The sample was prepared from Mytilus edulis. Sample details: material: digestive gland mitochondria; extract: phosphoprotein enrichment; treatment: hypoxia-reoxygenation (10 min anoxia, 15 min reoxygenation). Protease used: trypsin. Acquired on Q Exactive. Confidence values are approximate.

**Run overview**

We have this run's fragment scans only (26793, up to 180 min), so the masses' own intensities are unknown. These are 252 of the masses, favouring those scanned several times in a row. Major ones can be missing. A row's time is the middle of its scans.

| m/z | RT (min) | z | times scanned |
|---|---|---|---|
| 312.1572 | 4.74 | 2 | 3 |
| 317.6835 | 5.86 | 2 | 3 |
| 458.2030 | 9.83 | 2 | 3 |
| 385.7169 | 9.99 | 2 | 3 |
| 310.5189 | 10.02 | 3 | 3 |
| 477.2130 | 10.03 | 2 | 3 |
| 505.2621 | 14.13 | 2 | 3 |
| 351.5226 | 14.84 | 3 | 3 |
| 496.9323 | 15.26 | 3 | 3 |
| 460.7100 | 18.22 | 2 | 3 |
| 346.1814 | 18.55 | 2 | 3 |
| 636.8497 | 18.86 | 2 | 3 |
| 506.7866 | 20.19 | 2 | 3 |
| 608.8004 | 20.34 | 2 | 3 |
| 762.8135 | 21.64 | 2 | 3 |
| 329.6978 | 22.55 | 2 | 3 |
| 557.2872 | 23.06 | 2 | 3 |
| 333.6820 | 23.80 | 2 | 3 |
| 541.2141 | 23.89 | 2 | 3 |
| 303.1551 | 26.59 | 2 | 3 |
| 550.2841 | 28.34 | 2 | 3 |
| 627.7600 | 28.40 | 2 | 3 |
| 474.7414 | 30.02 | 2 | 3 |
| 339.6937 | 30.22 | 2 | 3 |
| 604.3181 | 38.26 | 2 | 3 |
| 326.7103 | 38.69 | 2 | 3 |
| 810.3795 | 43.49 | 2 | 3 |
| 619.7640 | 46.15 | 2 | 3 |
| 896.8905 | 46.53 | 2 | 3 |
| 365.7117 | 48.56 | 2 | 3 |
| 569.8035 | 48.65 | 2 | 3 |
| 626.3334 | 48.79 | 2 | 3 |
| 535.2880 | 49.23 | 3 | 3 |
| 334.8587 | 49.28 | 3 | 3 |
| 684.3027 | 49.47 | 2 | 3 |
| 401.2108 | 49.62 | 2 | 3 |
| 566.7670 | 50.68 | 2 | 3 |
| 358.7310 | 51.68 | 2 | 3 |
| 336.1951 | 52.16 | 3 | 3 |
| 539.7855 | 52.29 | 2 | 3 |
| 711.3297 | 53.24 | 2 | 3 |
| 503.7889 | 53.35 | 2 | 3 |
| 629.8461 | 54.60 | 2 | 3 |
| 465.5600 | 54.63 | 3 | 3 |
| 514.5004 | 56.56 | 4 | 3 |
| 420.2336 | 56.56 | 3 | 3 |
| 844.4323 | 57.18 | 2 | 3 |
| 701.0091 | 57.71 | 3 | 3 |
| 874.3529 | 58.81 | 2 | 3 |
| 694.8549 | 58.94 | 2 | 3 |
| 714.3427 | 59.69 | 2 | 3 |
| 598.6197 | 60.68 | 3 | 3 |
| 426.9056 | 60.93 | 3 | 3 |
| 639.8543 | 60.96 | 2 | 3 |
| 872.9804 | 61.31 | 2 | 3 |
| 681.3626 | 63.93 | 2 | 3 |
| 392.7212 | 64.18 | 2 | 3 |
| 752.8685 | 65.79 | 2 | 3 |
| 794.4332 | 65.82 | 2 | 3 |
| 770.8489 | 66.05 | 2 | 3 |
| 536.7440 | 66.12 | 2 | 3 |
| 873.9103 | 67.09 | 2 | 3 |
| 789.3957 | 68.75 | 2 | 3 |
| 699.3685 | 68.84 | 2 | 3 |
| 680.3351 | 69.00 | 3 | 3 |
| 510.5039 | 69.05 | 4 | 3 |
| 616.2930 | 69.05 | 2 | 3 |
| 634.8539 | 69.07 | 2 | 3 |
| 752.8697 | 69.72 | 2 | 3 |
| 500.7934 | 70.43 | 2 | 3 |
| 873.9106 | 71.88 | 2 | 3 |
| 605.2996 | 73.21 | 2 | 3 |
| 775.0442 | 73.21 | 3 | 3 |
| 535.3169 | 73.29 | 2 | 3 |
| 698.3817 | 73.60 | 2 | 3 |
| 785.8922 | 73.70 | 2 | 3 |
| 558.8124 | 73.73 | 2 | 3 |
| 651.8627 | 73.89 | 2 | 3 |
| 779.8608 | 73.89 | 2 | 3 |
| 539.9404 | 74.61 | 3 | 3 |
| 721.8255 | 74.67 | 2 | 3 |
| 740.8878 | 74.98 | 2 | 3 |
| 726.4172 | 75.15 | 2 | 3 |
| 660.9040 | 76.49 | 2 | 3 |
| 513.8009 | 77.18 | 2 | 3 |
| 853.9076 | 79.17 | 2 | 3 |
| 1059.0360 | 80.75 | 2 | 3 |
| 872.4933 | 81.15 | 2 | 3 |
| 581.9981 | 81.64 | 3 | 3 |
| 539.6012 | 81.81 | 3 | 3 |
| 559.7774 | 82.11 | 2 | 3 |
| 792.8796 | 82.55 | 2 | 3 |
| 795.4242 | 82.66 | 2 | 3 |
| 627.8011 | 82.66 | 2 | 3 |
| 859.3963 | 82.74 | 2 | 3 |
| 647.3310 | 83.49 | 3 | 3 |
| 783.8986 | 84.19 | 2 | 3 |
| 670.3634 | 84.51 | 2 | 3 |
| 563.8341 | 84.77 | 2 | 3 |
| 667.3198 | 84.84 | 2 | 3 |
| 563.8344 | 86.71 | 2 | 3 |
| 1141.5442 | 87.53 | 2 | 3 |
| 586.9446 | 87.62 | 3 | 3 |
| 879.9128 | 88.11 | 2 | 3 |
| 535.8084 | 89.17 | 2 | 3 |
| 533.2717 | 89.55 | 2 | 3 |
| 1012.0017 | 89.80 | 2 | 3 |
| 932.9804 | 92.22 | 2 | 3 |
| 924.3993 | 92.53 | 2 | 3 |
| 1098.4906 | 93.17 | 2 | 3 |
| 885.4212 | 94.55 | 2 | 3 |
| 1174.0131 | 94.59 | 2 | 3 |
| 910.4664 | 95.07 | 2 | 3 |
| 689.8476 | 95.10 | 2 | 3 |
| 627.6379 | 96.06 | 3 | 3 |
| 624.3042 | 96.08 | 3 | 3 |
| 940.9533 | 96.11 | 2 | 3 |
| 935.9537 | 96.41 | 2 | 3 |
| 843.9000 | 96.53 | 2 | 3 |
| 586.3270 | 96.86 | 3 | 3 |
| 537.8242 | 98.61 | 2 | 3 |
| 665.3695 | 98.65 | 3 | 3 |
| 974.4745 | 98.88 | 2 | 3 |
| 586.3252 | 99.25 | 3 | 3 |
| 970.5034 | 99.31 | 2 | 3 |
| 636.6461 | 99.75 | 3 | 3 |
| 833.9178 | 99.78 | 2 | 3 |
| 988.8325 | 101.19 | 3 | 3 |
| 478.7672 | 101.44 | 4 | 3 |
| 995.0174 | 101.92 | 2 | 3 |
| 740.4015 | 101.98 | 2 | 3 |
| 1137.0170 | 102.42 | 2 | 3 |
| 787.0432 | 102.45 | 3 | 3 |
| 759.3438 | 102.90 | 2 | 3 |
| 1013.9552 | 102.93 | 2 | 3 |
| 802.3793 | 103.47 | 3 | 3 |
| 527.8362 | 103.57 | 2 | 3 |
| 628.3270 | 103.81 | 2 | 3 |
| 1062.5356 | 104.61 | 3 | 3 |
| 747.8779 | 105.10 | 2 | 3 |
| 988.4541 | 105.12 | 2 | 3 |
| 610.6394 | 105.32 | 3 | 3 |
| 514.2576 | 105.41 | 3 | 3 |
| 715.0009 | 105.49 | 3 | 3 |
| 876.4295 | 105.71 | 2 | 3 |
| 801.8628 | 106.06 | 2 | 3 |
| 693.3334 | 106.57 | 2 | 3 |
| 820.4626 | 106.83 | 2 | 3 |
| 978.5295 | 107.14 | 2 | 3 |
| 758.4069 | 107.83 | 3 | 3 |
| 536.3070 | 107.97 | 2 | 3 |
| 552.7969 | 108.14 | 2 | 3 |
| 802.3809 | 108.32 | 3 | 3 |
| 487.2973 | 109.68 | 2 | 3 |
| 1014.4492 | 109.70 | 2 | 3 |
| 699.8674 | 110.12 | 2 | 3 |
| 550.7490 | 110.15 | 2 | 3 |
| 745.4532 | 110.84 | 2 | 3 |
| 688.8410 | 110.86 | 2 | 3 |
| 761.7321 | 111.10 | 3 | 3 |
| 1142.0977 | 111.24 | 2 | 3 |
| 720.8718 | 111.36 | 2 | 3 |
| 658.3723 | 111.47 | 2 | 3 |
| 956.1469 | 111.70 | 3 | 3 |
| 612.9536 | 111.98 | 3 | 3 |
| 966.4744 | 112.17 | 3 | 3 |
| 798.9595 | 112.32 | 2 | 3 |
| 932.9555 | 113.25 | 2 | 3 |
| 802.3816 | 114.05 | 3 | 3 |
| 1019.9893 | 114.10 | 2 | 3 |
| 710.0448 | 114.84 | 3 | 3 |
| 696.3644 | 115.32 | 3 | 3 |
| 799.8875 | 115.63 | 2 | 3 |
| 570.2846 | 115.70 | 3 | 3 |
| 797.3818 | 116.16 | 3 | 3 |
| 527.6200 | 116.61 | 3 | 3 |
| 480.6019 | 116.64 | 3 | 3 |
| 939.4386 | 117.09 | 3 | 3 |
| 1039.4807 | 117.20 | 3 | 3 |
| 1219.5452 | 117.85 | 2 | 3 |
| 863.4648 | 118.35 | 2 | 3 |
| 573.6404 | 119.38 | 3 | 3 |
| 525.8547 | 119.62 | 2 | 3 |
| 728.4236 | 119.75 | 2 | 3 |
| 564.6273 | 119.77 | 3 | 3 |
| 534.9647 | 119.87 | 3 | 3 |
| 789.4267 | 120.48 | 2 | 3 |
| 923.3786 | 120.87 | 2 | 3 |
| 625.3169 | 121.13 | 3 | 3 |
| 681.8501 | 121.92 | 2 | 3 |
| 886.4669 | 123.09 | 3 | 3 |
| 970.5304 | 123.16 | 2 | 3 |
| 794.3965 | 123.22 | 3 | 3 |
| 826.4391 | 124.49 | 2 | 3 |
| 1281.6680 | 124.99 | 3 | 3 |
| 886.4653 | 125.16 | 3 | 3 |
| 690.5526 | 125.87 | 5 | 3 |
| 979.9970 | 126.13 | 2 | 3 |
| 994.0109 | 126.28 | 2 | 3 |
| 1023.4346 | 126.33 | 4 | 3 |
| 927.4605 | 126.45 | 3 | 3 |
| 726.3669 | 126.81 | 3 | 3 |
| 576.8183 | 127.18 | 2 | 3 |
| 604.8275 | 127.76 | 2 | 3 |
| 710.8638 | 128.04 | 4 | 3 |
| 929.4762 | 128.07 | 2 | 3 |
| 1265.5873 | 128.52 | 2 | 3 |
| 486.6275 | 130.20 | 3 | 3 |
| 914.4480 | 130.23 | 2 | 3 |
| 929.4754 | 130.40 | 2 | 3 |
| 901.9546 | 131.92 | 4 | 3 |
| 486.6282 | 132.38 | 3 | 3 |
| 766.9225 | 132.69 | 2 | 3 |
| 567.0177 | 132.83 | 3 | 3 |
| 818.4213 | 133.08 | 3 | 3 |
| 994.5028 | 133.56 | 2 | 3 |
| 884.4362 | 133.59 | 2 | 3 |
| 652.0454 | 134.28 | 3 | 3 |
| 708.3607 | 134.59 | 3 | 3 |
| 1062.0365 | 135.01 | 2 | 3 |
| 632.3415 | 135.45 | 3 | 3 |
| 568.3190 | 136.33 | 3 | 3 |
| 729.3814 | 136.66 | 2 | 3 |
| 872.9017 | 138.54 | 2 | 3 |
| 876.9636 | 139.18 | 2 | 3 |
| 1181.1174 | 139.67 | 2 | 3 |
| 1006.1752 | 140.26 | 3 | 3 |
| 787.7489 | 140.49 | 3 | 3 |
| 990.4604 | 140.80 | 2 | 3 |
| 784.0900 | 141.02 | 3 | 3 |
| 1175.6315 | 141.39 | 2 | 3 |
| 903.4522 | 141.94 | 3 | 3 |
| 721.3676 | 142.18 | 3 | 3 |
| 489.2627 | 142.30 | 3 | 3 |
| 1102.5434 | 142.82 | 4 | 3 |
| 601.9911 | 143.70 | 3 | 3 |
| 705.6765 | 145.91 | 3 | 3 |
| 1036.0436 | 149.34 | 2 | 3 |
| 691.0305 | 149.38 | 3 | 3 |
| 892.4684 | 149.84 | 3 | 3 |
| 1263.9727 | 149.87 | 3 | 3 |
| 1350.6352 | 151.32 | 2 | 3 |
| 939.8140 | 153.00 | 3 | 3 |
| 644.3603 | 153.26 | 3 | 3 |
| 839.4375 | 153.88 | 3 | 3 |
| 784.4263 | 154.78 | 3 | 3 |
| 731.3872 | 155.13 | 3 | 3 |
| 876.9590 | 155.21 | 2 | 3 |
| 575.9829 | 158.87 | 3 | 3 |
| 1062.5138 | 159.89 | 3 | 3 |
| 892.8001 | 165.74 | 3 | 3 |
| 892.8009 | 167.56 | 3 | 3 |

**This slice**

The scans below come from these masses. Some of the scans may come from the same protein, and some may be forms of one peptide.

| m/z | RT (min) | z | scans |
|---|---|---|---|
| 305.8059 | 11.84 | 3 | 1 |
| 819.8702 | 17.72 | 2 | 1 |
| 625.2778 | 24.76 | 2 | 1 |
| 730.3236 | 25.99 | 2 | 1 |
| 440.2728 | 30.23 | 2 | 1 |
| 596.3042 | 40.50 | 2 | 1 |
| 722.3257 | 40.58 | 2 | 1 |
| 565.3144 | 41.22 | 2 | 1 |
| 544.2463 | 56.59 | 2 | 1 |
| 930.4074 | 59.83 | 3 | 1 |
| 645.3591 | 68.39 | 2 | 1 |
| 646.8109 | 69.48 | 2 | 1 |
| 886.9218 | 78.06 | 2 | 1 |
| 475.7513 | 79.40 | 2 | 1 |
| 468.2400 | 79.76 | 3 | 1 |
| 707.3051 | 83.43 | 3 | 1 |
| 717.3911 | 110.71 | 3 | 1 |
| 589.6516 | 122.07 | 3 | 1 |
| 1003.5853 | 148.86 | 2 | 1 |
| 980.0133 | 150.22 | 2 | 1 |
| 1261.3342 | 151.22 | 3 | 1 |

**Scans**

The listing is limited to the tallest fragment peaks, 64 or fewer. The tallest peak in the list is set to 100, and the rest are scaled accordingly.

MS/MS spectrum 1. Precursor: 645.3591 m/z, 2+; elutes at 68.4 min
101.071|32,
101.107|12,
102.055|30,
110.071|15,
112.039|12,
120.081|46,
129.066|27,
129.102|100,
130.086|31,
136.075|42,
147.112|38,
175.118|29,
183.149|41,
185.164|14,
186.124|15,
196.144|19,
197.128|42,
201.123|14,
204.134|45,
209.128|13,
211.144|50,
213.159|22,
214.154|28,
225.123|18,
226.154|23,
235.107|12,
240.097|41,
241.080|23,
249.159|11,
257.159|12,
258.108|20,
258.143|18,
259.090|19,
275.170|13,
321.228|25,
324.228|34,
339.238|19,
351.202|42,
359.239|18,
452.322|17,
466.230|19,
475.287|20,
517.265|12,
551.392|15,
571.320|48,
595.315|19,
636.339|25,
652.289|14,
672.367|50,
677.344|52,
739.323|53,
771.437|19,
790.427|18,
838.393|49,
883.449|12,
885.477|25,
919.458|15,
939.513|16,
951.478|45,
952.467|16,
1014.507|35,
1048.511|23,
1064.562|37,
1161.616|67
Fragment annotation: {"y1 +K": 147.112, "y2 +G": 204.134, "y3 +F": 351.202, "y4 +D": 466.230, "y6 +AD": 652.289, "y7 +S": 739.323, "y8 +V": 838.393, "y9 +L": 951.478, "y10 +L": 1064.562, "y11 +P": 1161.616, "b2 +KP": 226.154, "b3 +L": 339.238, "b4 +L": 452.322, "b5 +V": 551.392, "b9": 939.513, "y1-H2O": 129.102, "y1-NH3": 130.086, "y2-H2O": 186.124, "b2-NH3": 209.128, "b3-H2O": 321.228, "a1": 101.107, "VSA internal": 258.143, "PLL internal": 324.228, "F immonium": 120.081}
Interpretation: KPLLVSADDFGK - 99%
From: EML1_2 (MEDL_64875, A0A8S3VAL6)

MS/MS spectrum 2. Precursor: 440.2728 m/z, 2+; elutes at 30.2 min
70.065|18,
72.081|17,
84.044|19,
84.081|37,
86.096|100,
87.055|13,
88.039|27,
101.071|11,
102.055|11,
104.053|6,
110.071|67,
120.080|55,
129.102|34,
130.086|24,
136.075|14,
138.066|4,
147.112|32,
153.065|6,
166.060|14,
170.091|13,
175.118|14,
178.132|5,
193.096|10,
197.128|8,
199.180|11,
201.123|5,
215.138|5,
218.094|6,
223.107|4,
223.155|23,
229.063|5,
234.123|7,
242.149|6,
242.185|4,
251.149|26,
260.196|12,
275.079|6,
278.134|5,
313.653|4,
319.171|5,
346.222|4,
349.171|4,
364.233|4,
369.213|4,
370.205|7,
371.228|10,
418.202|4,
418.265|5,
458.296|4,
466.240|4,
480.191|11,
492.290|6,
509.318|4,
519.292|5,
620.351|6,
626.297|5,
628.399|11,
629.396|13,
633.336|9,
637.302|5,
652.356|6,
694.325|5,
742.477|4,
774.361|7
Fragment annotation: {"y1 +K": 147.112, "y2 +L": 260.196, "y5 +LQQ": 629.396, "y6 +L": 742.477, "b2 +HL": 251.149, "b3 +L": 364.233, "b4 +Q": 492.290, "b5 +Q": 620.351, "y1-H2O": 129.102, "y1-NH3": 130.086, "y2-H2O": 242.185, "y3-NH3": 371.228, "b3-H2O": 346.222, "a2": 223.155, "LQQ internal": 370.205, "Q-NH3 immonium": 84.044, "K-NH3 immonium": 84.081, "L/I immonium": 86.096, "Q immonium": 101.071, "H immonium": 110.071}
Interpretation: HLLQQLK - 99%
From: ALG1 (MEDL_28205, A0A8S3S1B6)

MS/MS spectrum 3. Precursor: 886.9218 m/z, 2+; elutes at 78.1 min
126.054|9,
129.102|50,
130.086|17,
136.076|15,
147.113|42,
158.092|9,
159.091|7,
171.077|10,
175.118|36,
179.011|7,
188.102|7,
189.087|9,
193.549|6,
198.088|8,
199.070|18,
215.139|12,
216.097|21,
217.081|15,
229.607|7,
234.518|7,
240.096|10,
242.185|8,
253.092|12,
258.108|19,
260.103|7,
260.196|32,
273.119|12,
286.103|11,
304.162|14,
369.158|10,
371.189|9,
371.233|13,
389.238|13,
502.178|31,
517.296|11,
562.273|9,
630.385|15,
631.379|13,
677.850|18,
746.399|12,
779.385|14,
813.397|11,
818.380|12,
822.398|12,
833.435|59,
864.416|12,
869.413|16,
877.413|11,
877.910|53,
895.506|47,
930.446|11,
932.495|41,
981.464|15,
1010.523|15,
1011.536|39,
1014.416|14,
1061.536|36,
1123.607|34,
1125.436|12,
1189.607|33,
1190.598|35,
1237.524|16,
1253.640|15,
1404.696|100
Fragment annotation: {"y1 +K": 147.113, "y2 +L": 260.196, "y3 +E": 389.238, "y4 +Q": 517.296, "y5 +L": 630.385, "y8 +DHQ": 1010.523, "y9 +L": 1123.607, "b2 +ES": 217.081, "y1-H2O": 129.102, "y1-NH3": 130.086, "y2-H2O": 242.185, "b2-H2O": 199.070, "b3-H2O": 286.103, "b5-H2O": 502.178, "b10-NH3": 1125.436, "b11-H2O": 1237.524, "a2": 189.087, "precursor-H2O²⁺": 877.413, "precursor-NH3²⁺": 877.910, "LQE internal": 371.189}
Interpretation: ESSDTELDHQLQELK via the M+1 peak - 99%
From: HIP1 (MEDL_4585, A0A8S3PZV9)

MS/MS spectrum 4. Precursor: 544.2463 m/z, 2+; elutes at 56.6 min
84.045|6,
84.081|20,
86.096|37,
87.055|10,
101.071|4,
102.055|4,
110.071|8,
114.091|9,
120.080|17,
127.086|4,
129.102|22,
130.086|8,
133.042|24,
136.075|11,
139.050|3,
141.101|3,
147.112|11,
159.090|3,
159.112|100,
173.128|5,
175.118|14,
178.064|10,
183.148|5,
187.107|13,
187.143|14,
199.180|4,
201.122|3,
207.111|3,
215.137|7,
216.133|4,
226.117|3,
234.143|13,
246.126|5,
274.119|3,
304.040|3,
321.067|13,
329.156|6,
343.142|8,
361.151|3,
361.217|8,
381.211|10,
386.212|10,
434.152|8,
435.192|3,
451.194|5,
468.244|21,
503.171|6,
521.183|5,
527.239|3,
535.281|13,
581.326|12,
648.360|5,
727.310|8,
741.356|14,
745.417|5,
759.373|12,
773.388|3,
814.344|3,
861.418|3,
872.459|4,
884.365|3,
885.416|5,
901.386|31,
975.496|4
Fragment annotation: {"y1 +K": 147.112, "y2 +S": 234.143, "y3 +F": 381.211, "y4 +S": 468.244, "y5 +L": 581.326, "y6 +C(cam)": 741.356, "y7 +C(cam)": 901.386, "y7²⁺": 451.194, "b2 +SV": 187.107, "y1-H2O": 129.102, "y1-NH3": 130.086, "y2-H2O": 216.133, "y7-NH3": 884.365, "a2": 159.112, "LS-CO internal": 173.128, "LS internal": 201.122, "C(cam)L-CO internal": 246.126, "C(cam)L internal": 274.119, "C(cam)C(cam) internal": 321.067, "C(cam)LS-H2O internal": 343.142, "C(cam)LS internal": 361.151, "C(cam)C(cam)L internal": 434.152, "C(cam)C(cam)LS internal": 521.183, "K-NH3 immonium": 84.081, "L/I immonium": 86.096, "F immonium": 120.080, "C(cam) immonium": 133.042}
Interpretation: SVC(cam)C(cam)LSFSK - 90%
From: EML1_2 (MEDL_64875, A0A8S3VAL6)

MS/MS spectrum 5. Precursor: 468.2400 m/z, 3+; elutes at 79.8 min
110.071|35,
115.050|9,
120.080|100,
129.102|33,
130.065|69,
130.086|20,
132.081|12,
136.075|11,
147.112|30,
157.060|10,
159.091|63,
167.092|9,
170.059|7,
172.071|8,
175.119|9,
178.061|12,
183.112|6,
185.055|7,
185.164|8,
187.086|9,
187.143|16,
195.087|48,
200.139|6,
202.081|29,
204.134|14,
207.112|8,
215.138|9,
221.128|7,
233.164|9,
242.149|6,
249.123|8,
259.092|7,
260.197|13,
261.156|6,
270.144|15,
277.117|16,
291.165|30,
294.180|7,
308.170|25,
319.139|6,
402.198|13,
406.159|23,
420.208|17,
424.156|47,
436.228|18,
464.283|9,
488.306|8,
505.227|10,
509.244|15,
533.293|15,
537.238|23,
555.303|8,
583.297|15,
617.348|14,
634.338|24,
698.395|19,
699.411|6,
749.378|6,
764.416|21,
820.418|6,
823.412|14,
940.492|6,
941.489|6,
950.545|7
Fragment annotation: {"y1 +K": 147.112, "y2 +G": 204.134, "y3 +S": 291.165, "y4 +E": 420.208, "y5 +L": 533.293, "y6 +T": 634.338, "y7 +W": 820.418, "b2 +GH": 195.087, "b3 +I": 308.170, "b4 +Q": 436.228, "b5 +F": 583.297, "y1-H2O": 129.102, "y1-NH3": 130.086, "y4-H2O": 402.198, "a2": 167.092, "a5": 555.303, "TL-CO internal": 187.143, "TL internal": 215.138, "IQ internal": 242.149, "H immonium": 110.071, "F immonium": 120.080, "W immonium": 159.091}
Interpretation: GHIQFWTLESGK - 99%
From: EML1_2 (MEDL_64875, A0A8S3VAL6)

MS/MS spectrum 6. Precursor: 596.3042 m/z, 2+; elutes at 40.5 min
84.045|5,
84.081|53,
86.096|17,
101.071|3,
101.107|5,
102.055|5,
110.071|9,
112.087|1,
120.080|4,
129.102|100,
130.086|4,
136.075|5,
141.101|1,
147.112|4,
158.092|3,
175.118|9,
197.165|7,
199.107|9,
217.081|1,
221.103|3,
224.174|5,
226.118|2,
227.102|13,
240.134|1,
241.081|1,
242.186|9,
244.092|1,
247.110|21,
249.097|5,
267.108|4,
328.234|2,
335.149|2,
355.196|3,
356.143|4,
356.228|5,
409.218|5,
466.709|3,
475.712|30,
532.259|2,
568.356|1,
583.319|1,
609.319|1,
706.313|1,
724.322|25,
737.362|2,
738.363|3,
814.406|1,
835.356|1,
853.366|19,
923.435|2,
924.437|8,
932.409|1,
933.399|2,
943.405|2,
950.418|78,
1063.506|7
Fragment annotation: {"y1 +R": 175.118, "y3 +SF": 409.218, "y6 +EGE": 724.322, "y7 +E": 853.366, "y8 +P": 950.418, "y8²⁺": 475.712, "y9 +L": 1063.506, "y9²⁺": 532.259, "b2 +KL": 242.186, "y1-NH3": 158.092, "y6-H2O": 706.313, "y7-H2O": 835.356, "y8-H2O": 932.409, "y8-NH3": 933.399, "y8-H2O²⁺": 466.709, "b2-H2O": 224.174, "a1": 101.107, "PE-CO internal": 199.107, "ES internal": 217.081, "PE internal": 227.102, "PEE internal": 356.143, "E-H2O immonium": 84.045, "K-NH3 immonium": 84.081, "L/I immonium": 86.096, "E immonium": 102.055, "R-NH3 immonium": 112.087, "F immonium": 120.080}
Interpretation: KLPEEGESFR - 99%
From: Synembryn-A (MEDL_45768, A0A8S3TNJ0)

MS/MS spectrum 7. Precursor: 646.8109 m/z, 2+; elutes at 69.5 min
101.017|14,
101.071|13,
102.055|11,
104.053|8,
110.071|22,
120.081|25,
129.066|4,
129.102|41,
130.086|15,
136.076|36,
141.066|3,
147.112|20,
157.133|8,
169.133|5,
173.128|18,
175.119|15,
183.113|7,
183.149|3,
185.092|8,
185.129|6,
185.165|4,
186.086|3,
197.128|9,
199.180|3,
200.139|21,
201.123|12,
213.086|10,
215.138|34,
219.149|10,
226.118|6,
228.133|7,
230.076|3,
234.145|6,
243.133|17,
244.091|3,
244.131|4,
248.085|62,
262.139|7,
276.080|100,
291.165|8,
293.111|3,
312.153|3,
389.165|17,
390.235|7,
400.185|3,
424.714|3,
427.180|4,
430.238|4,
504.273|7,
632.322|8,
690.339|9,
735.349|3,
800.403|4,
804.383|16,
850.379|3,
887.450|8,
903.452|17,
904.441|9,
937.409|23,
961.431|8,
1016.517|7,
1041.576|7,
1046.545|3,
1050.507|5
Fragment annotation: -
Interpretation: unassigned

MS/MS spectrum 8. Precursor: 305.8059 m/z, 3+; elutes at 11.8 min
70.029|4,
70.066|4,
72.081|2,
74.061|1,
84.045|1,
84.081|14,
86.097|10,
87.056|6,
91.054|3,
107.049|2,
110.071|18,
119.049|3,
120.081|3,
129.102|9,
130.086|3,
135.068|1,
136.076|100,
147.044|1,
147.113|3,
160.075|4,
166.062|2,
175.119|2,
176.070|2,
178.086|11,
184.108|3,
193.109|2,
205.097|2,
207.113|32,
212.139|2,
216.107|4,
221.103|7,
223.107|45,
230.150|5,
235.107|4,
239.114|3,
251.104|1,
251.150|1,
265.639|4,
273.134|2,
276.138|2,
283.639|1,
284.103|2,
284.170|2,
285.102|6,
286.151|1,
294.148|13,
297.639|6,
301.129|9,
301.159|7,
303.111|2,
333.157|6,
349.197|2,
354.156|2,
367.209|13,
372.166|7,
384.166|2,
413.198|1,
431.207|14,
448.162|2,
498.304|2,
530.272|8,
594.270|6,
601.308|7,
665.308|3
Fragment annotation: -
Interpretation: no reliable match

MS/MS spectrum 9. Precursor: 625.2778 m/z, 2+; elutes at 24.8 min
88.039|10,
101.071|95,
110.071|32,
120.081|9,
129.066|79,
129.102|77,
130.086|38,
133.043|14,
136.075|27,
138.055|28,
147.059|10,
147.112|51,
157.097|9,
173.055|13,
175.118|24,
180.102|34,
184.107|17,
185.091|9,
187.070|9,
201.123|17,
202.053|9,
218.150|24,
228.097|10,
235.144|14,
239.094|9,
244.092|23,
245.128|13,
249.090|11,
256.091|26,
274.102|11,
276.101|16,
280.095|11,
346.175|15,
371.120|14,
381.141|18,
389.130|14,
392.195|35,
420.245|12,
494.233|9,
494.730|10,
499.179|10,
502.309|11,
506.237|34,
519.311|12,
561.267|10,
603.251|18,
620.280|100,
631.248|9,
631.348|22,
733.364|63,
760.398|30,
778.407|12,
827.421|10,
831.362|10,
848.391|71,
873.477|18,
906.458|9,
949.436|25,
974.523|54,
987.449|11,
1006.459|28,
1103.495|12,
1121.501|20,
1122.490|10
Fragment annotation: {"y1 +K": 147.112, "y2 +A": 218.150, "y3 +C(pam)": 392.195, "y4 +N": 506.237, "y5 +N": 620.280, "y6 +I": 733.364, "y7 +D": 848.391, "y8 +T": 949.436, "y9 +G": 1006.459, "b2 +GA": 129.066, "b3 +D": 244.092, "y1-H2O": 129.102, "y1-NH3": 130.086, "y2-NH3": 201.123, "y5-NH3": 603.251, "y7-NH3": 831.362, "y9-H2O²⁺": 494.730, "b6-H2O": 499.179, "a2": 101.071, "DG internal": 173.055, "AD internal": 187.070, "DGT-H2O internal": 256.091, "DGT internal": 274.102, "DGTD internal": 389.130, "D immonium": 88.039}
Interpretation: GADGTDINNC(pam)AK - 90%
From: EML1_2 (MEDL_64875, A0A8S3VAL6)

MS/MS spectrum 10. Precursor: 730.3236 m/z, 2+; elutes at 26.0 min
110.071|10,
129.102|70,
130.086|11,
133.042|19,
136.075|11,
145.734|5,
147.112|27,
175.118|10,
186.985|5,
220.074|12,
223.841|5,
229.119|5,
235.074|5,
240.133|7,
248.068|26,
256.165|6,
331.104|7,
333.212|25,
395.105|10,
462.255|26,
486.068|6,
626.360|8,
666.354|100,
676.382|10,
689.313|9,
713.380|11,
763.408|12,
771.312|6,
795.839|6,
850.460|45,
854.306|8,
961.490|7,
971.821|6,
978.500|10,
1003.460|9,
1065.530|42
Fragment annotation: {"y1 +K": 147.112, "y3 +SV": 333.212, "y4 +E": 462.255, "y6 +TI": 676.382, "y7 +S": 763.408, "y8 +S": 850.460, "y9 +Q": 978.500, "y10 +S": 1065.530, "b2 +C(cam)S": 248.068, "b3 +M(ox)": 395.105, "y1-H2O": 129.102, "y1-NH3": 130.086, "y9-NH3": 961.490, "b3-CH4SO": 331.104, "a1": 133.042, "a2": 220.074, "SM(ox) internal": 235.074}
Interpretation: C(cam)SM(ox)SQSSTIESVK - 99%
From: Reverse transcriptase domain-containing protein (MEDL_39493, A0A8S3SXN3)

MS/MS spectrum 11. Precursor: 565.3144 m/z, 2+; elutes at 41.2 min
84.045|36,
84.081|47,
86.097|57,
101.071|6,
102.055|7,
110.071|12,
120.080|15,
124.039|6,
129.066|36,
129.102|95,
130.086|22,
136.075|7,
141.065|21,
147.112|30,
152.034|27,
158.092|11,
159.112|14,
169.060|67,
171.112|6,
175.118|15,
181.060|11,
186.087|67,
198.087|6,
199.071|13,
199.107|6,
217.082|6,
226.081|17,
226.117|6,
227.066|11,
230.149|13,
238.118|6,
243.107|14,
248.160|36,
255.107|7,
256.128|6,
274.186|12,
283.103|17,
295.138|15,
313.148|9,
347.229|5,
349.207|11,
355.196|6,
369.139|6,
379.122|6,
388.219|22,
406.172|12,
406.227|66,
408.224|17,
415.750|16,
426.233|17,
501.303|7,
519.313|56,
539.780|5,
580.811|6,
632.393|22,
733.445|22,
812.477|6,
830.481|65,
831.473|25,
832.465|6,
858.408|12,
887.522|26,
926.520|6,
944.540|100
Fragment annotation: {"y1 +K": 147.112, "y2 +T": 248.160, "y3 +T": 349.207, "y4 +G": 406.227, "y5 +I": 519.313, "y6 +L": 632.393, "y7 +T": 733.445, "y8²⁺ +P": 415.750, "y9 +G": 887.522, "y10 +G": 944.540, "b2 +GQ": 186.087, "b3 +G": 243.107, "y1-H2O": 129.102, "y1-NH3": 130.086, "y2-H2O": 230.149, "y4-H2O": 388.219, "y5-H2O": 501.303, "y8-H2O": 812.477, "y10-H2O": 926.520, "b2-NH3": 169.060, "b3-NH3": 226.081, "b4-NH3": 283.103, "a2": 158.092, "IG internal": 171.112, "PT internal": 199.107, "GPT-H2O internal": 238.118, "GPT internal": 256.128, "GGPT internal": 313.148, "Q-NH3 immonium": 84.045, "K-NH3 immonium": 84.081, "L/I immonium": 86.097, "Q immonium": 101.071}
Interpretation: GQGGPTLIGTTK - 99%
From: EML1_2 (MEDL_64875, A0A8S3VAL6)

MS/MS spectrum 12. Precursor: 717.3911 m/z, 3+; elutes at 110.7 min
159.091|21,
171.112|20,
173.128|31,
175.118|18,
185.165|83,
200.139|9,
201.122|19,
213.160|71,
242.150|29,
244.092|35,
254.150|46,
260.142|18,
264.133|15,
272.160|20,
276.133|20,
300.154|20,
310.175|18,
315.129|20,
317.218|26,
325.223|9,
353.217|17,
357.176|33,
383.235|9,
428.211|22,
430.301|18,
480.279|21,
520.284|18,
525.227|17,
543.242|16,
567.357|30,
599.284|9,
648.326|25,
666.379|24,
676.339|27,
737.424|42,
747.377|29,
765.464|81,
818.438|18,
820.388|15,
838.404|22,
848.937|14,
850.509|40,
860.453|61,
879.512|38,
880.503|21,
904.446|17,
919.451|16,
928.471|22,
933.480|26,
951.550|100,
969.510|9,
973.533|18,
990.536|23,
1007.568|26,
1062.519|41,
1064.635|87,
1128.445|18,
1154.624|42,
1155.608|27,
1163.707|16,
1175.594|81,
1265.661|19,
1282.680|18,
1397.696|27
Fragment annotation: {"y3 +AVK": 317.218, "y4 +I": 430.301, "y5 +H": 567.357, "y7 +PT": 765.464, "y7²⁺": 383.235, "y8 +N": 879.512, "y9 +Q": 1007.568, "y10 +F": 1154.624, "y11 +Q": 1282.680, "y12 +D": 1397.696, "y15²⁺ +DAL": 848.937, "y17²⁺ +IQ": 969.510, "b2 +VI": 213.160, "y9-NH3": 990.536, "y11-NH3": 1265.661, "y13-NH3²⁺": 747.377, "y16-NH3²⁺": 904.446, "a2": 185.165, "DAL internal": 300.154, "QDA internal": 315.129, "IQD internal": 357.176, "IQDA internal": 428.211, "PTHIA internal": 520.284}
Interpretation: VIIQDALDQFQNPTHIAVK - 99%
From: HIP1 (MEDL_4585, A0A8S3PZV9)

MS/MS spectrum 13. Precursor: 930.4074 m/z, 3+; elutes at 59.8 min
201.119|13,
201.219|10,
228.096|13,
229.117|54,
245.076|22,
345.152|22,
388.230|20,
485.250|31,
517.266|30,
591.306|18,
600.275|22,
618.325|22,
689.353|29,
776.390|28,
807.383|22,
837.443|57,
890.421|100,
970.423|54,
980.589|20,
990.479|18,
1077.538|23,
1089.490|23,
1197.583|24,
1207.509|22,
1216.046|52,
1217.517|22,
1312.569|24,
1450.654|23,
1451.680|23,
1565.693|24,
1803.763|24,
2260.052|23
Fragment annotation: -
Interpretation: unidentified

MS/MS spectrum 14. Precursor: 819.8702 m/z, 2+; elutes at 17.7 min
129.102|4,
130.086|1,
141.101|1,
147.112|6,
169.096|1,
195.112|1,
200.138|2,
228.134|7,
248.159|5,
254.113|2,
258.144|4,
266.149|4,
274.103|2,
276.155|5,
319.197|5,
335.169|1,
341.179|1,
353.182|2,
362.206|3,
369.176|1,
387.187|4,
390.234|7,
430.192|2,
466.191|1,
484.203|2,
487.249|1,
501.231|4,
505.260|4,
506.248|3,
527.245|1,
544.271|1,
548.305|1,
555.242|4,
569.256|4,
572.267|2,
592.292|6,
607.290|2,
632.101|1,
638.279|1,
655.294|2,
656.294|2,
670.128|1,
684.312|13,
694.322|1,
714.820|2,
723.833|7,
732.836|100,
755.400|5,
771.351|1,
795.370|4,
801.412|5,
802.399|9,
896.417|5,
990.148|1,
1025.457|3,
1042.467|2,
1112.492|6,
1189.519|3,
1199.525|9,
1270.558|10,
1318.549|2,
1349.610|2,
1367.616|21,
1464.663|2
Fragment annotation: {"y1 +K": 147.112, "y2 +E": 276.155, "y4 +TE": 506.248, "y5 +T": 607.290, "y6 +S": 694.322, "y7 +T": 795.370, "y8 +T": 896.417, "y9 +E": 1025.457, "y10 +S": 1112.492, "y11 +S": 1199.525, "y12 +A": 1270.558, "y13 +P": 1367.616, "y13²⁺": 684.312, "y14 +P": 1464.663, "y14²⁺": 732.836, "b4": 369.176, "b6 +AS": 527.245, "y1-H2O": 129.102, "y1-NH3": 130.086, "y2-H2O": 258.144, "y3-H2O": 387.187, "y13-H2O": 1349.610, "y14-H2O²⁺": 723.833, "b3-H2O": 254.113, "a4": 341.179, "PA-CO internal": 141.101, "PA internal": 169.096, "PP internal": 195.112, "PPA internal": 266.149, "SPPA internal": 353.182, "PPASSE internal": 569.256}
Interpretation: SSPPASSETTSTTEEK - 75%

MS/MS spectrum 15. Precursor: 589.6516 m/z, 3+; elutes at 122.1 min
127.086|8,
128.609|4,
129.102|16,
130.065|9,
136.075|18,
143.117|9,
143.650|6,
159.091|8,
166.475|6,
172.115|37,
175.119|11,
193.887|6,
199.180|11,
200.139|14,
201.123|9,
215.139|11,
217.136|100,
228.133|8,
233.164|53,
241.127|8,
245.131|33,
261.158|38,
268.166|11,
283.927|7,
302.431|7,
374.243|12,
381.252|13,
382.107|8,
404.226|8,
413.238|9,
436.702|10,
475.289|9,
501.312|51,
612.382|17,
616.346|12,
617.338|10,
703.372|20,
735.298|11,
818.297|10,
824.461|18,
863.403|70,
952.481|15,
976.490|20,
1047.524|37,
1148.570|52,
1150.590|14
Fragment annotation: {"y4": 501.312, "y5 +D": 616.346, "y6 +S": 703.372, "y7 +C(cam)": 863.403, "y8 +L": 976.490, "y9 +A": 1047.524, "y10 +T": 1148.570, "b2 +ML": 245.131, "b10": 1150.590, "y1-H2O": 129.102, "a2": 217.136, "LT internal": 215.139, "LF-CO internal": 233.164, "LF internal": 261.158, "LFL internal": 374.243, "FLLT internal": 475.289}
Interpretation: MLFLLTALC(cam)SDTRPK via the M+1 peak - 99%
From: Synembryn-A (MEDL_45768, A0A8S3TNJ0)

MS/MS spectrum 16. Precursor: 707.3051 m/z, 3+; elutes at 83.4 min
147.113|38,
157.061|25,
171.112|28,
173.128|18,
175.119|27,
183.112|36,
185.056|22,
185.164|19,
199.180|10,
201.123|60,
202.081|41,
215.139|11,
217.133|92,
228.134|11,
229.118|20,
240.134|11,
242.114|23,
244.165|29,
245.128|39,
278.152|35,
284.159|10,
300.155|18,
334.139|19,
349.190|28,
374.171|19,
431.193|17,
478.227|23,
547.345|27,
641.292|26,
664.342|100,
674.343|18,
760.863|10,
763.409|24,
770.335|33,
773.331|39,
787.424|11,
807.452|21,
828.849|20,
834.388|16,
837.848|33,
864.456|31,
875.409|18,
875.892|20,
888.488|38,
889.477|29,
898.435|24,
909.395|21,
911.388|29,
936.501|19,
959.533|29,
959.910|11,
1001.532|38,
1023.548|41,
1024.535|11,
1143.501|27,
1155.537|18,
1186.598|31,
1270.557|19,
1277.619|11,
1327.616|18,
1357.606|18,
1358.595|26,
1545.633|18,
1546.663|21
Fragment annotation: {"y1 +K": 147.113, "y2 +M": 278.152, "y3 +A": 349.190, "y4 +E": 478.227, "y5 +Y": 641.292, "y6 +E": 770.335, "y7 +K": 898.435, "y9 +EQ": 1155.537, "y10 +D": 1270.557, "y11 +S": 1357.606, "y13 +GM": 1545.633, "y13²⁺": 773.331, "y14²⁺ +E": 837.848, "y15²⁺ +F": 911.388, "y16²⁺ +P": 959.910, "b2 +SN": 202.081, "y14-H2O²⁺": 828.849, "b2-NH3": 185.056, "FEG internal": 334.139, "PFE internal": 374.171, "PFEG internal": 431.193}
Interpretation: SNPFEGMSDEQKEYEAMK - 99%
From: Synembryn-A (MEDL_45768, A0A8S3TNJ0)

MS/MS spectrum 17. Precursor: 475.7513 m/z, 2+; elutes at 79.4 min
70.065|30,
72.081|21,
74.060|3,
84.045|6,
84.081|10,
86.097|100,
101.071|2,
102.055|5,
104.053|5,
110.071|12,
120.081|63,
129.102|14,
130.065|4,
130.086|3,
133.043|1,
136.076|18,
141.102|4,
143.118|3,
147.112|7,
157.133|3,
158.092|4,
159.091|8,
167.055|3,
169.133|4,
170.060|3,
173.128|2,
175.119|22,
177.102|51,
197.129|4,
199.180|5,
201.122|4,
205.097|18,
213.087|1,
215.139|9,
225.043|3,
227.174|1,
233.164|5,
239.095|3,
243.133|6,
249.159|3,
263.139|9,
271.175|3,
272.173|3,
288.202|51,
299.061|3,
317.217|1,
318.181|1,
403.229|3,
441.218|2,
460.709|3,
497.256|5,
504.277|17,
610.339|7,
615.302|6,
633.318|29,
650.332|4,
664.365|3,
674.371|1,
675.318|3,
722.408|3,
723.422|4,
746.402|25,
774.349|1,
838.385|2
Fragment annotation: {"y1 +R": 175.119, "y2 +L": 288.202, "y3 +D": 403.229, "y4 +T": 504.277, "y5 +E": 633.318, "y6 +L": 746.402, "b2 +GF": 205.097, "b3 +L": 318.181, "y1-NH3": 158.092, "y2-NH3": 271.175, "a2": 177.102, "LE-CO internal": 215.139, "LE internal": 243.133, "T immonium": 74.060, "E-H2O immonium": 84.045, "L/I immonium": 86.097, "E immonium": 102.055, "F immonium": 120.081}
Interpretation: GFLETDLR - 99%
From: Homoserine O-acetyltransferase,L-serine/homoserine O-acetyltransferase,Serine O-succinyltransferase (MEDL_53399, A0A8S3U6C0)

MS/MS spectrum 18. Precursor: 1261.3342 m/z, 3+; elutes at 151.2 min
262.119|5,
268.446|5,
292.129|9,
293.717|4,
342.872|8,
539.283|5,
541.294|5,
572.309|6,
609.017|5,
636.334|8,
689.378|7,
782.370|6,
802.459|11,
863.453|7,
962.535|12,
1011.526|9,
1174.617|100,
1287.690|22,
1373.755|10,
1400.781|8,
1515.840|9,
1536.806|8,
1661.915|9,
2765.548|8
Fragment annotation: {"y5": 636.334, "y7 +NL": 863.453, "y8 +V": 962.535, "y9²⁺ +D": 539.283, "y10 +P": 1174.617, "y11 +L": 1287.690, "y12 +L": 1400.781, "y14 +FN": 1661.915, "b6": 572.309, "b13": 1373.755, "b14 +Y": 1536.806, "FN internal": 262.119, "YQ internal": 292.129, "PVNHQI internal": 689.378}
Interpretation: VSSGQLPVNHQIIYQLQDVFNLLPDVNLQDFVK via the M+1 peak - 45% or VSSGQLPVNHQIIYQLQ(deam)DVFNLLPDVNLQDFVK - 15% or VSSGQLPVNHQIIYQ(deam)LQDVFNLLPDVNLQDFVK - 15% or VSSGQLPVNHQIIYQLQDVFN(deam)LLPDVNLQDFVK - 10%
From: PSMD7 (MEDL_22434, A0A8S3RNU0)

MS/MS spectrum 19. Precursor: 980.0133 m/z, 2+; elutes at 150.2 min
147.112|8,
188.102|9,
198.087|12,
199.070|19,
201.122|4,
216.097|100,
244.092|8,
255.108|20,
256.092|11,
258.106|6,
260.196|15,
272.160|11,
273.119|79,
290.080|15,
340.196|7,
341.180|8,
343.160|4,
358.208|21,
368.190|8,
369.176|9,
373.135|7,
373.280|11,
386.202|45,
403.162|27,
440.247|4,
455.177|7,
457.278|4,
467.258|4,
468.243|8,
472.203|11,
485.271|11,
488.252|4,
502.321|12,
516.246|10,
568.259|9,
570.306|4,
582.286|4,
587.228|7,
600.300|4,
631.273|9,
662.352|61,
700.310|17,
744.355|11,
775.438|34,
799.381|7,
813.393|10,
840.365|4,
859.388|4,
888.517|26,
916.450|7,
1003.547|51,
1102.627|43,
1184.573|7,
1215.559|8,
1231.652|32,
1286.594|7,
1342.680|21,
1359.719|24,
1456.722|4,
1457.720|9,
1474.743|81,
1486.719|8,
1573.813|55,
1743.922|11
Fragment annotation: {"y1 +K": 147.112, "y2 +L": 260.196, "y3 +I": 373.280, "y4 +E": 502.321, "y5 +C(cam)": 662.352, "y6 +I": 775.438, "y7 +L": 888.517, "y8 +D": 1003.547, "y9 +V": 1102.627, "y10 +E": 1231.652, "y11 +Q": 1359.719, "y12 +D": 1474.743, "y13 +V": 1573.813, "y15 +GL": 1743.922, "b2 +NT": 216.097, "b3 +G": 273.119, "b4 +L": 386.202, "b5 +V": 485.271, "b6 +D": 600.300, "b11": 1184.573, "y11-NH3": 1342.680, "y12-H2O": 1456.722, "b2-H2O": 198.087, "b2-NH3": 199.070, "b3-H2O": 255.108, "b3-NH3": 256.092, "b4-H2O": 368.190, "b4-NH3": 369.176, "b5-H2O": 467.258, "b5-NH3": 468.243, "b6-H2O": 582.286, "b8-NH3": 840.365, "a2": 188.102, "a4": 358.208, "a5": 457.278, "DQ internal": 244.092, "QE internal": 258.106, "TGL internal": 272.160, "C(cam)E internal": 290.080, "VDQ internal": 343.160, "DQE internal": 373.135, "IC(cam)E internal": 403.162, "VDQE internal": 472.203, "LIC(cam)E internal": 516.246}
Interpretation: NTGLVDQEVDLIC(cam)EILK - 99%
From: Synembryn-A (MEDL_45768, A0A8S3TNJ0)

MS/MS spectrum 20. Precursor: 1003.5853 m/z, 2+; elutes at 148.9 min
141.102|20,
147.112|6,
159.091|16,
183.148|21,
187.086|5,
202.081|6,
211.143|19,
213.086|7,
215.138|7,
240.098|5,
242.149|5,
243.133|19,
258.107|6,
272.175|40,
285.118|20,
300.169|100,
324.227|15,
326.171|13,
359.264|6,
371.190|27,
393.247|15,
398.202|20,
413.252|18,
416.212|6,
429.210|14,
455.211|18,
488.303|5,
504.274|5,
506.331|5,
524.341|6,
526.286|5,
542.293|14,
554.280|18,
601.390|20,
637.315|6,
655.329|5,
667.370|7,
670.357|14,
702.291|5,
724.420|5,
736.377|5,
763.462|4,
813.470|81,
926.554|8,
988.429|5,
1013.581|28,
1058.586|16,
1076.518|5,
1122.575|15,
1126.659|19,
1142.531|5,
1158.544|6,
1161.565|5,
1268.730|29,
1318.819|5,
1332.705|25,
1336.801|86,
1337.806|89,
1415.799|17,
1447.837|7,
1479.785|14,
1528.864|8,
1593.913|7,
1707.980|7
Fragment annotation: {"y1 +K": 147.112, "y3 +VL": 359.264, "y4 +E": 488.303, "y5 +L": 601.390, "y7 +PD": 813.470, "y8 +L": 926.554, "y9 +S": 1013.581, "y10 +L": 1126.659, "y12 +PI": 1336.801, "y14 +EQ": 1593.913, "b2 +IW": 300.169, "b3 +L": 413.252, "b4 +E": 542.293, "b5 +Q": 670.357, "y13-NH3": 1447.837, "y13-NH3²⁺": 724.420, "a2": 272.175, "PI-CO internal": 183.148, "PI internal": 211.143, "PD internal": 213.086, "LE-CO internal": 215.138, "EQ-H2O internal": 240.098, "LE internal": 243.133, "EQ internal": 258.107, "PIL internal": 324.227, "LPD internal": 326.171, "LEQ internal": 371.190, "WLE internal": 429.210, "PDLE internal": 455.211, "PILSL internal": 524.341, "PDLEV internal": 554.280, "W immonium": 159.091, "y12 M+1": 1337.806}
Interpretation: IWLEQPILSLPDLEVLK - 99%
From: glutamate synthase (ferredoxin) (MEDL_12458, A0A8S3QPV7)

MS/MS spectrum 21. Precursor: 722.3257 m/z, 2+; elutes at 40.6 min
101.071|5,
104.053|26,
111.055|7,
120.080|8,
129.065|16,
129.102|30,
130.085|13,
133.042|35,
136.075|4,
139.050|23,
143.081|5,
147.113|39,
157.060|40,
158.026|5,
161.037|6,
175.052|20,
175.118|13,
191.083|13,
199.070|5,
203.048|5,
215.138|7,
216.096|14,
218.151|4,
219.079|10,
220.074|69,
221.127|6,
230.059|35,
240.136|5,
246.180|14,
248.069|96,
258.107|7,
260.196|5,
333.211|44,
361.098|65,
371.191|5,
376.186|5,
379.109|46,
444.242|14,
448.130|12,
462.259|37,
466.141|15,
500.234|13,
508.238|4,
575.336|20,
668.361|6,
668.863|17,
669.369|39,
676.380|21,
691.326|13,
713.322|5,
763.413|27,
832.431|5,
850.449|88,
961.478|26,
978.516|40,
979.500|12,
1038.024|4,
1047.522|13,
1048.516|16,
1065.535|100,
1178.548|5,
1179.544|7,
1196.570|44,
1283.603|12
Against scan 10, this peptide measures about 16.00 Da lighter. Shared peaks include that scan's y1, y3, y4, y6, y7, y8, y9 and y10. Moved by the same mass: scan 10's b3 to 379.109.
Fragment annotation: {"y1 +K": 147.113, "y2 +V": 246.180, "y3 +S": 333.211, "y4 +E": 462.259, "y5 +I": 575.336, "y6 +T": 676.380, "y7 +S": 763.413, "y8 +S": 850.449, "y9 +Q": 978.516, "y10 +S": 1065.535, "y11 +M": 1196.570, "y12 +S": 1283.603, "b2 +C(cam)S": 248.069, "b3 +M": 379.109, "b4 +S": 466.141, "y1-H2O": 129.102, "y1-NH3": 130.085, "y4-H2O": 444.242, "y8-H2O": 832.431, "y9-NH3": 961.478, "y10-H2O": 1047.522, "y10-NH3": 1048.516, "y11-NH3": 1179.544, "b2-H2O": 230.059, "b3-H2O": 361.098, "b4-H2O": 448.130, "a1": 133.042, "a2": 220.074, "precursor-H2O²⁺": 713.322, "SM-CO internal": 191.083, "TI internal": 215.138, "SQ internal": 216.096, "SM internal": 219.079, "Q immonium": 101.071, "M immonium": 104.053}
Interpretation: C(cam)SMSQSSTIESVK - 99%
From: Reverse transcriptase domain-containing protein (MEDL_39493, A0A8S3SXN3)

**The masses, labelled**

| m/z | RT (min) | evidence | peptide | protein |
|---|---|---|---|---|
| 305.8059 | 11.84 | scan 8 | unassigned | - |
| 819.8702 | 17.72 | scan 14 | SSPPASSETTSTTEEK (uncertain) | - |
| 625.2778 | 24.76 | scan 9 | GADGTDINNC(pam)AK | EML1_2 (A0A8S3VAL6) |
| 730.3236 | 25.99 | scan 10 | C(cam)SM(ox)SQSSTIESVK | Reverse transcriptase domain-containing protein (A0A8S3SXN3) |
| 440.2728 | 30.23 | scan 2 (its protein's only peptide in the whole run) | HLLQQLK | ALG1 (A0A8S3S1B6) (rests on one peptide) |
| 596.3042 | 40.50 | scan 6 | KLPEEGESFR | Synembryn-A (A0A8S3TNJ0) |
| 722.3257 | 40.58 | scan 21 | C(cam)SMSQSSTIESVK | Reverse transcriptase domain-containing protein (A0A8S3SXN3) |
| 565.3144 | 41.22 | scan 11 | GQGGPTLIGTTK | EML1_2 (A0A8S3VAL6) |
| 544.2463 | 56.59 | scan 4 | SVC(cam)C(cam)LSFSK | EML1_2 (A0A8S3VAL6) |
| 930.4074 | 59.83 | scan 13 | unassigned | - |
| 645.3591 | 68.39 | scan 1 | KPLLVSADDFGK | EML1_2 (A0A8S3VAL6) |
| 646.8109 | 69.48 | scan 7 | unassigned | - |
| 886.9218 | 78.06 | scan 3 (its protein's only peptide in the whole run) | ESSDTELDHQLQELK via the M+1 peak | HIP1 (A0A8S3PZV9) (rests on one peptide) |
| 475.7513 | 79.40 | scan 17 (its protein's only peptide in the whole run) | GFLETDLR | Homoserine O-acetyltransferase,L-serine/homoserine O-acetyltransferase,Serine O-succinyltransferase (A0A8S3U6C0) (rests on one peptide) |
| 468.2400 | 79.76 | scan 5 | GHIQFWTLESGK | EML1_2 (A0A8S3VAL6) |
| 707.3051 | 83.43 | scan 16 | SNPFEGMSDEQKEYEAMK | Synembryn-A (A0A8S3TNJ0) |
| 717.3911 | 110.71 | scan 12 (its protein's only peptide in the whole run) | VIIQDALDQFQNPTHIAVK | HIP1 (A0A8S3PZV9) (rests on one peptide) |
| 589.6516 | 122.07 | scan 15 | MLFLLTALC(cam)SDTRPK via the M+1 peak | Synembryn-A (A0A8S3TNJ0) |
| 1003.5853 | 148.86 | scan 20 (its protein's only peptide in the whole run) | IWLEQPILSLPDLEVLK | glutamate synthase (ferredoxin) (A0A8S3QPV7) (rests on one peptide) |
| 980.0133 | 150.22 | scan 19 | NTGLVDQEVDLIC(cam)EILK | Synembryn-A (A0A8S3TNJ0) |
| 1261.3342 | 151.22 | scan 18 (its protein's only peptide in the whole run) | VSSGQLPVNHQIIYQLQDVFNLLPDVNLQDFVK via the M+1 peak (uncertain) | PSMD7 (A0A8S3RNU0) (rests on one peptide) |

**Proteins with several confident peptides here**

- Scans 1, 4, 5, 9 and 11: 5 peptides of EML1_2 (MEDL_64875, A0A8S3VAL6). These scans cover residues 61-69, 127-138, 211-222, 504-515 and 519-530 of its 588 residues.
- Scans 3 and 12: 2 peptides of HIP1 (MEDL_4585, A0A8S3PZV9). These scans cover residues 257-271 and 334-352 of its 725 residues.
- Scans 6, 15, 16 and 19: 4 peptides of Synembryn-A (MEDL_45768, A0A8S3TNJ0). These scans cover residues 176-190, 216-232, 381-390 and 482-499 of its 549 residues.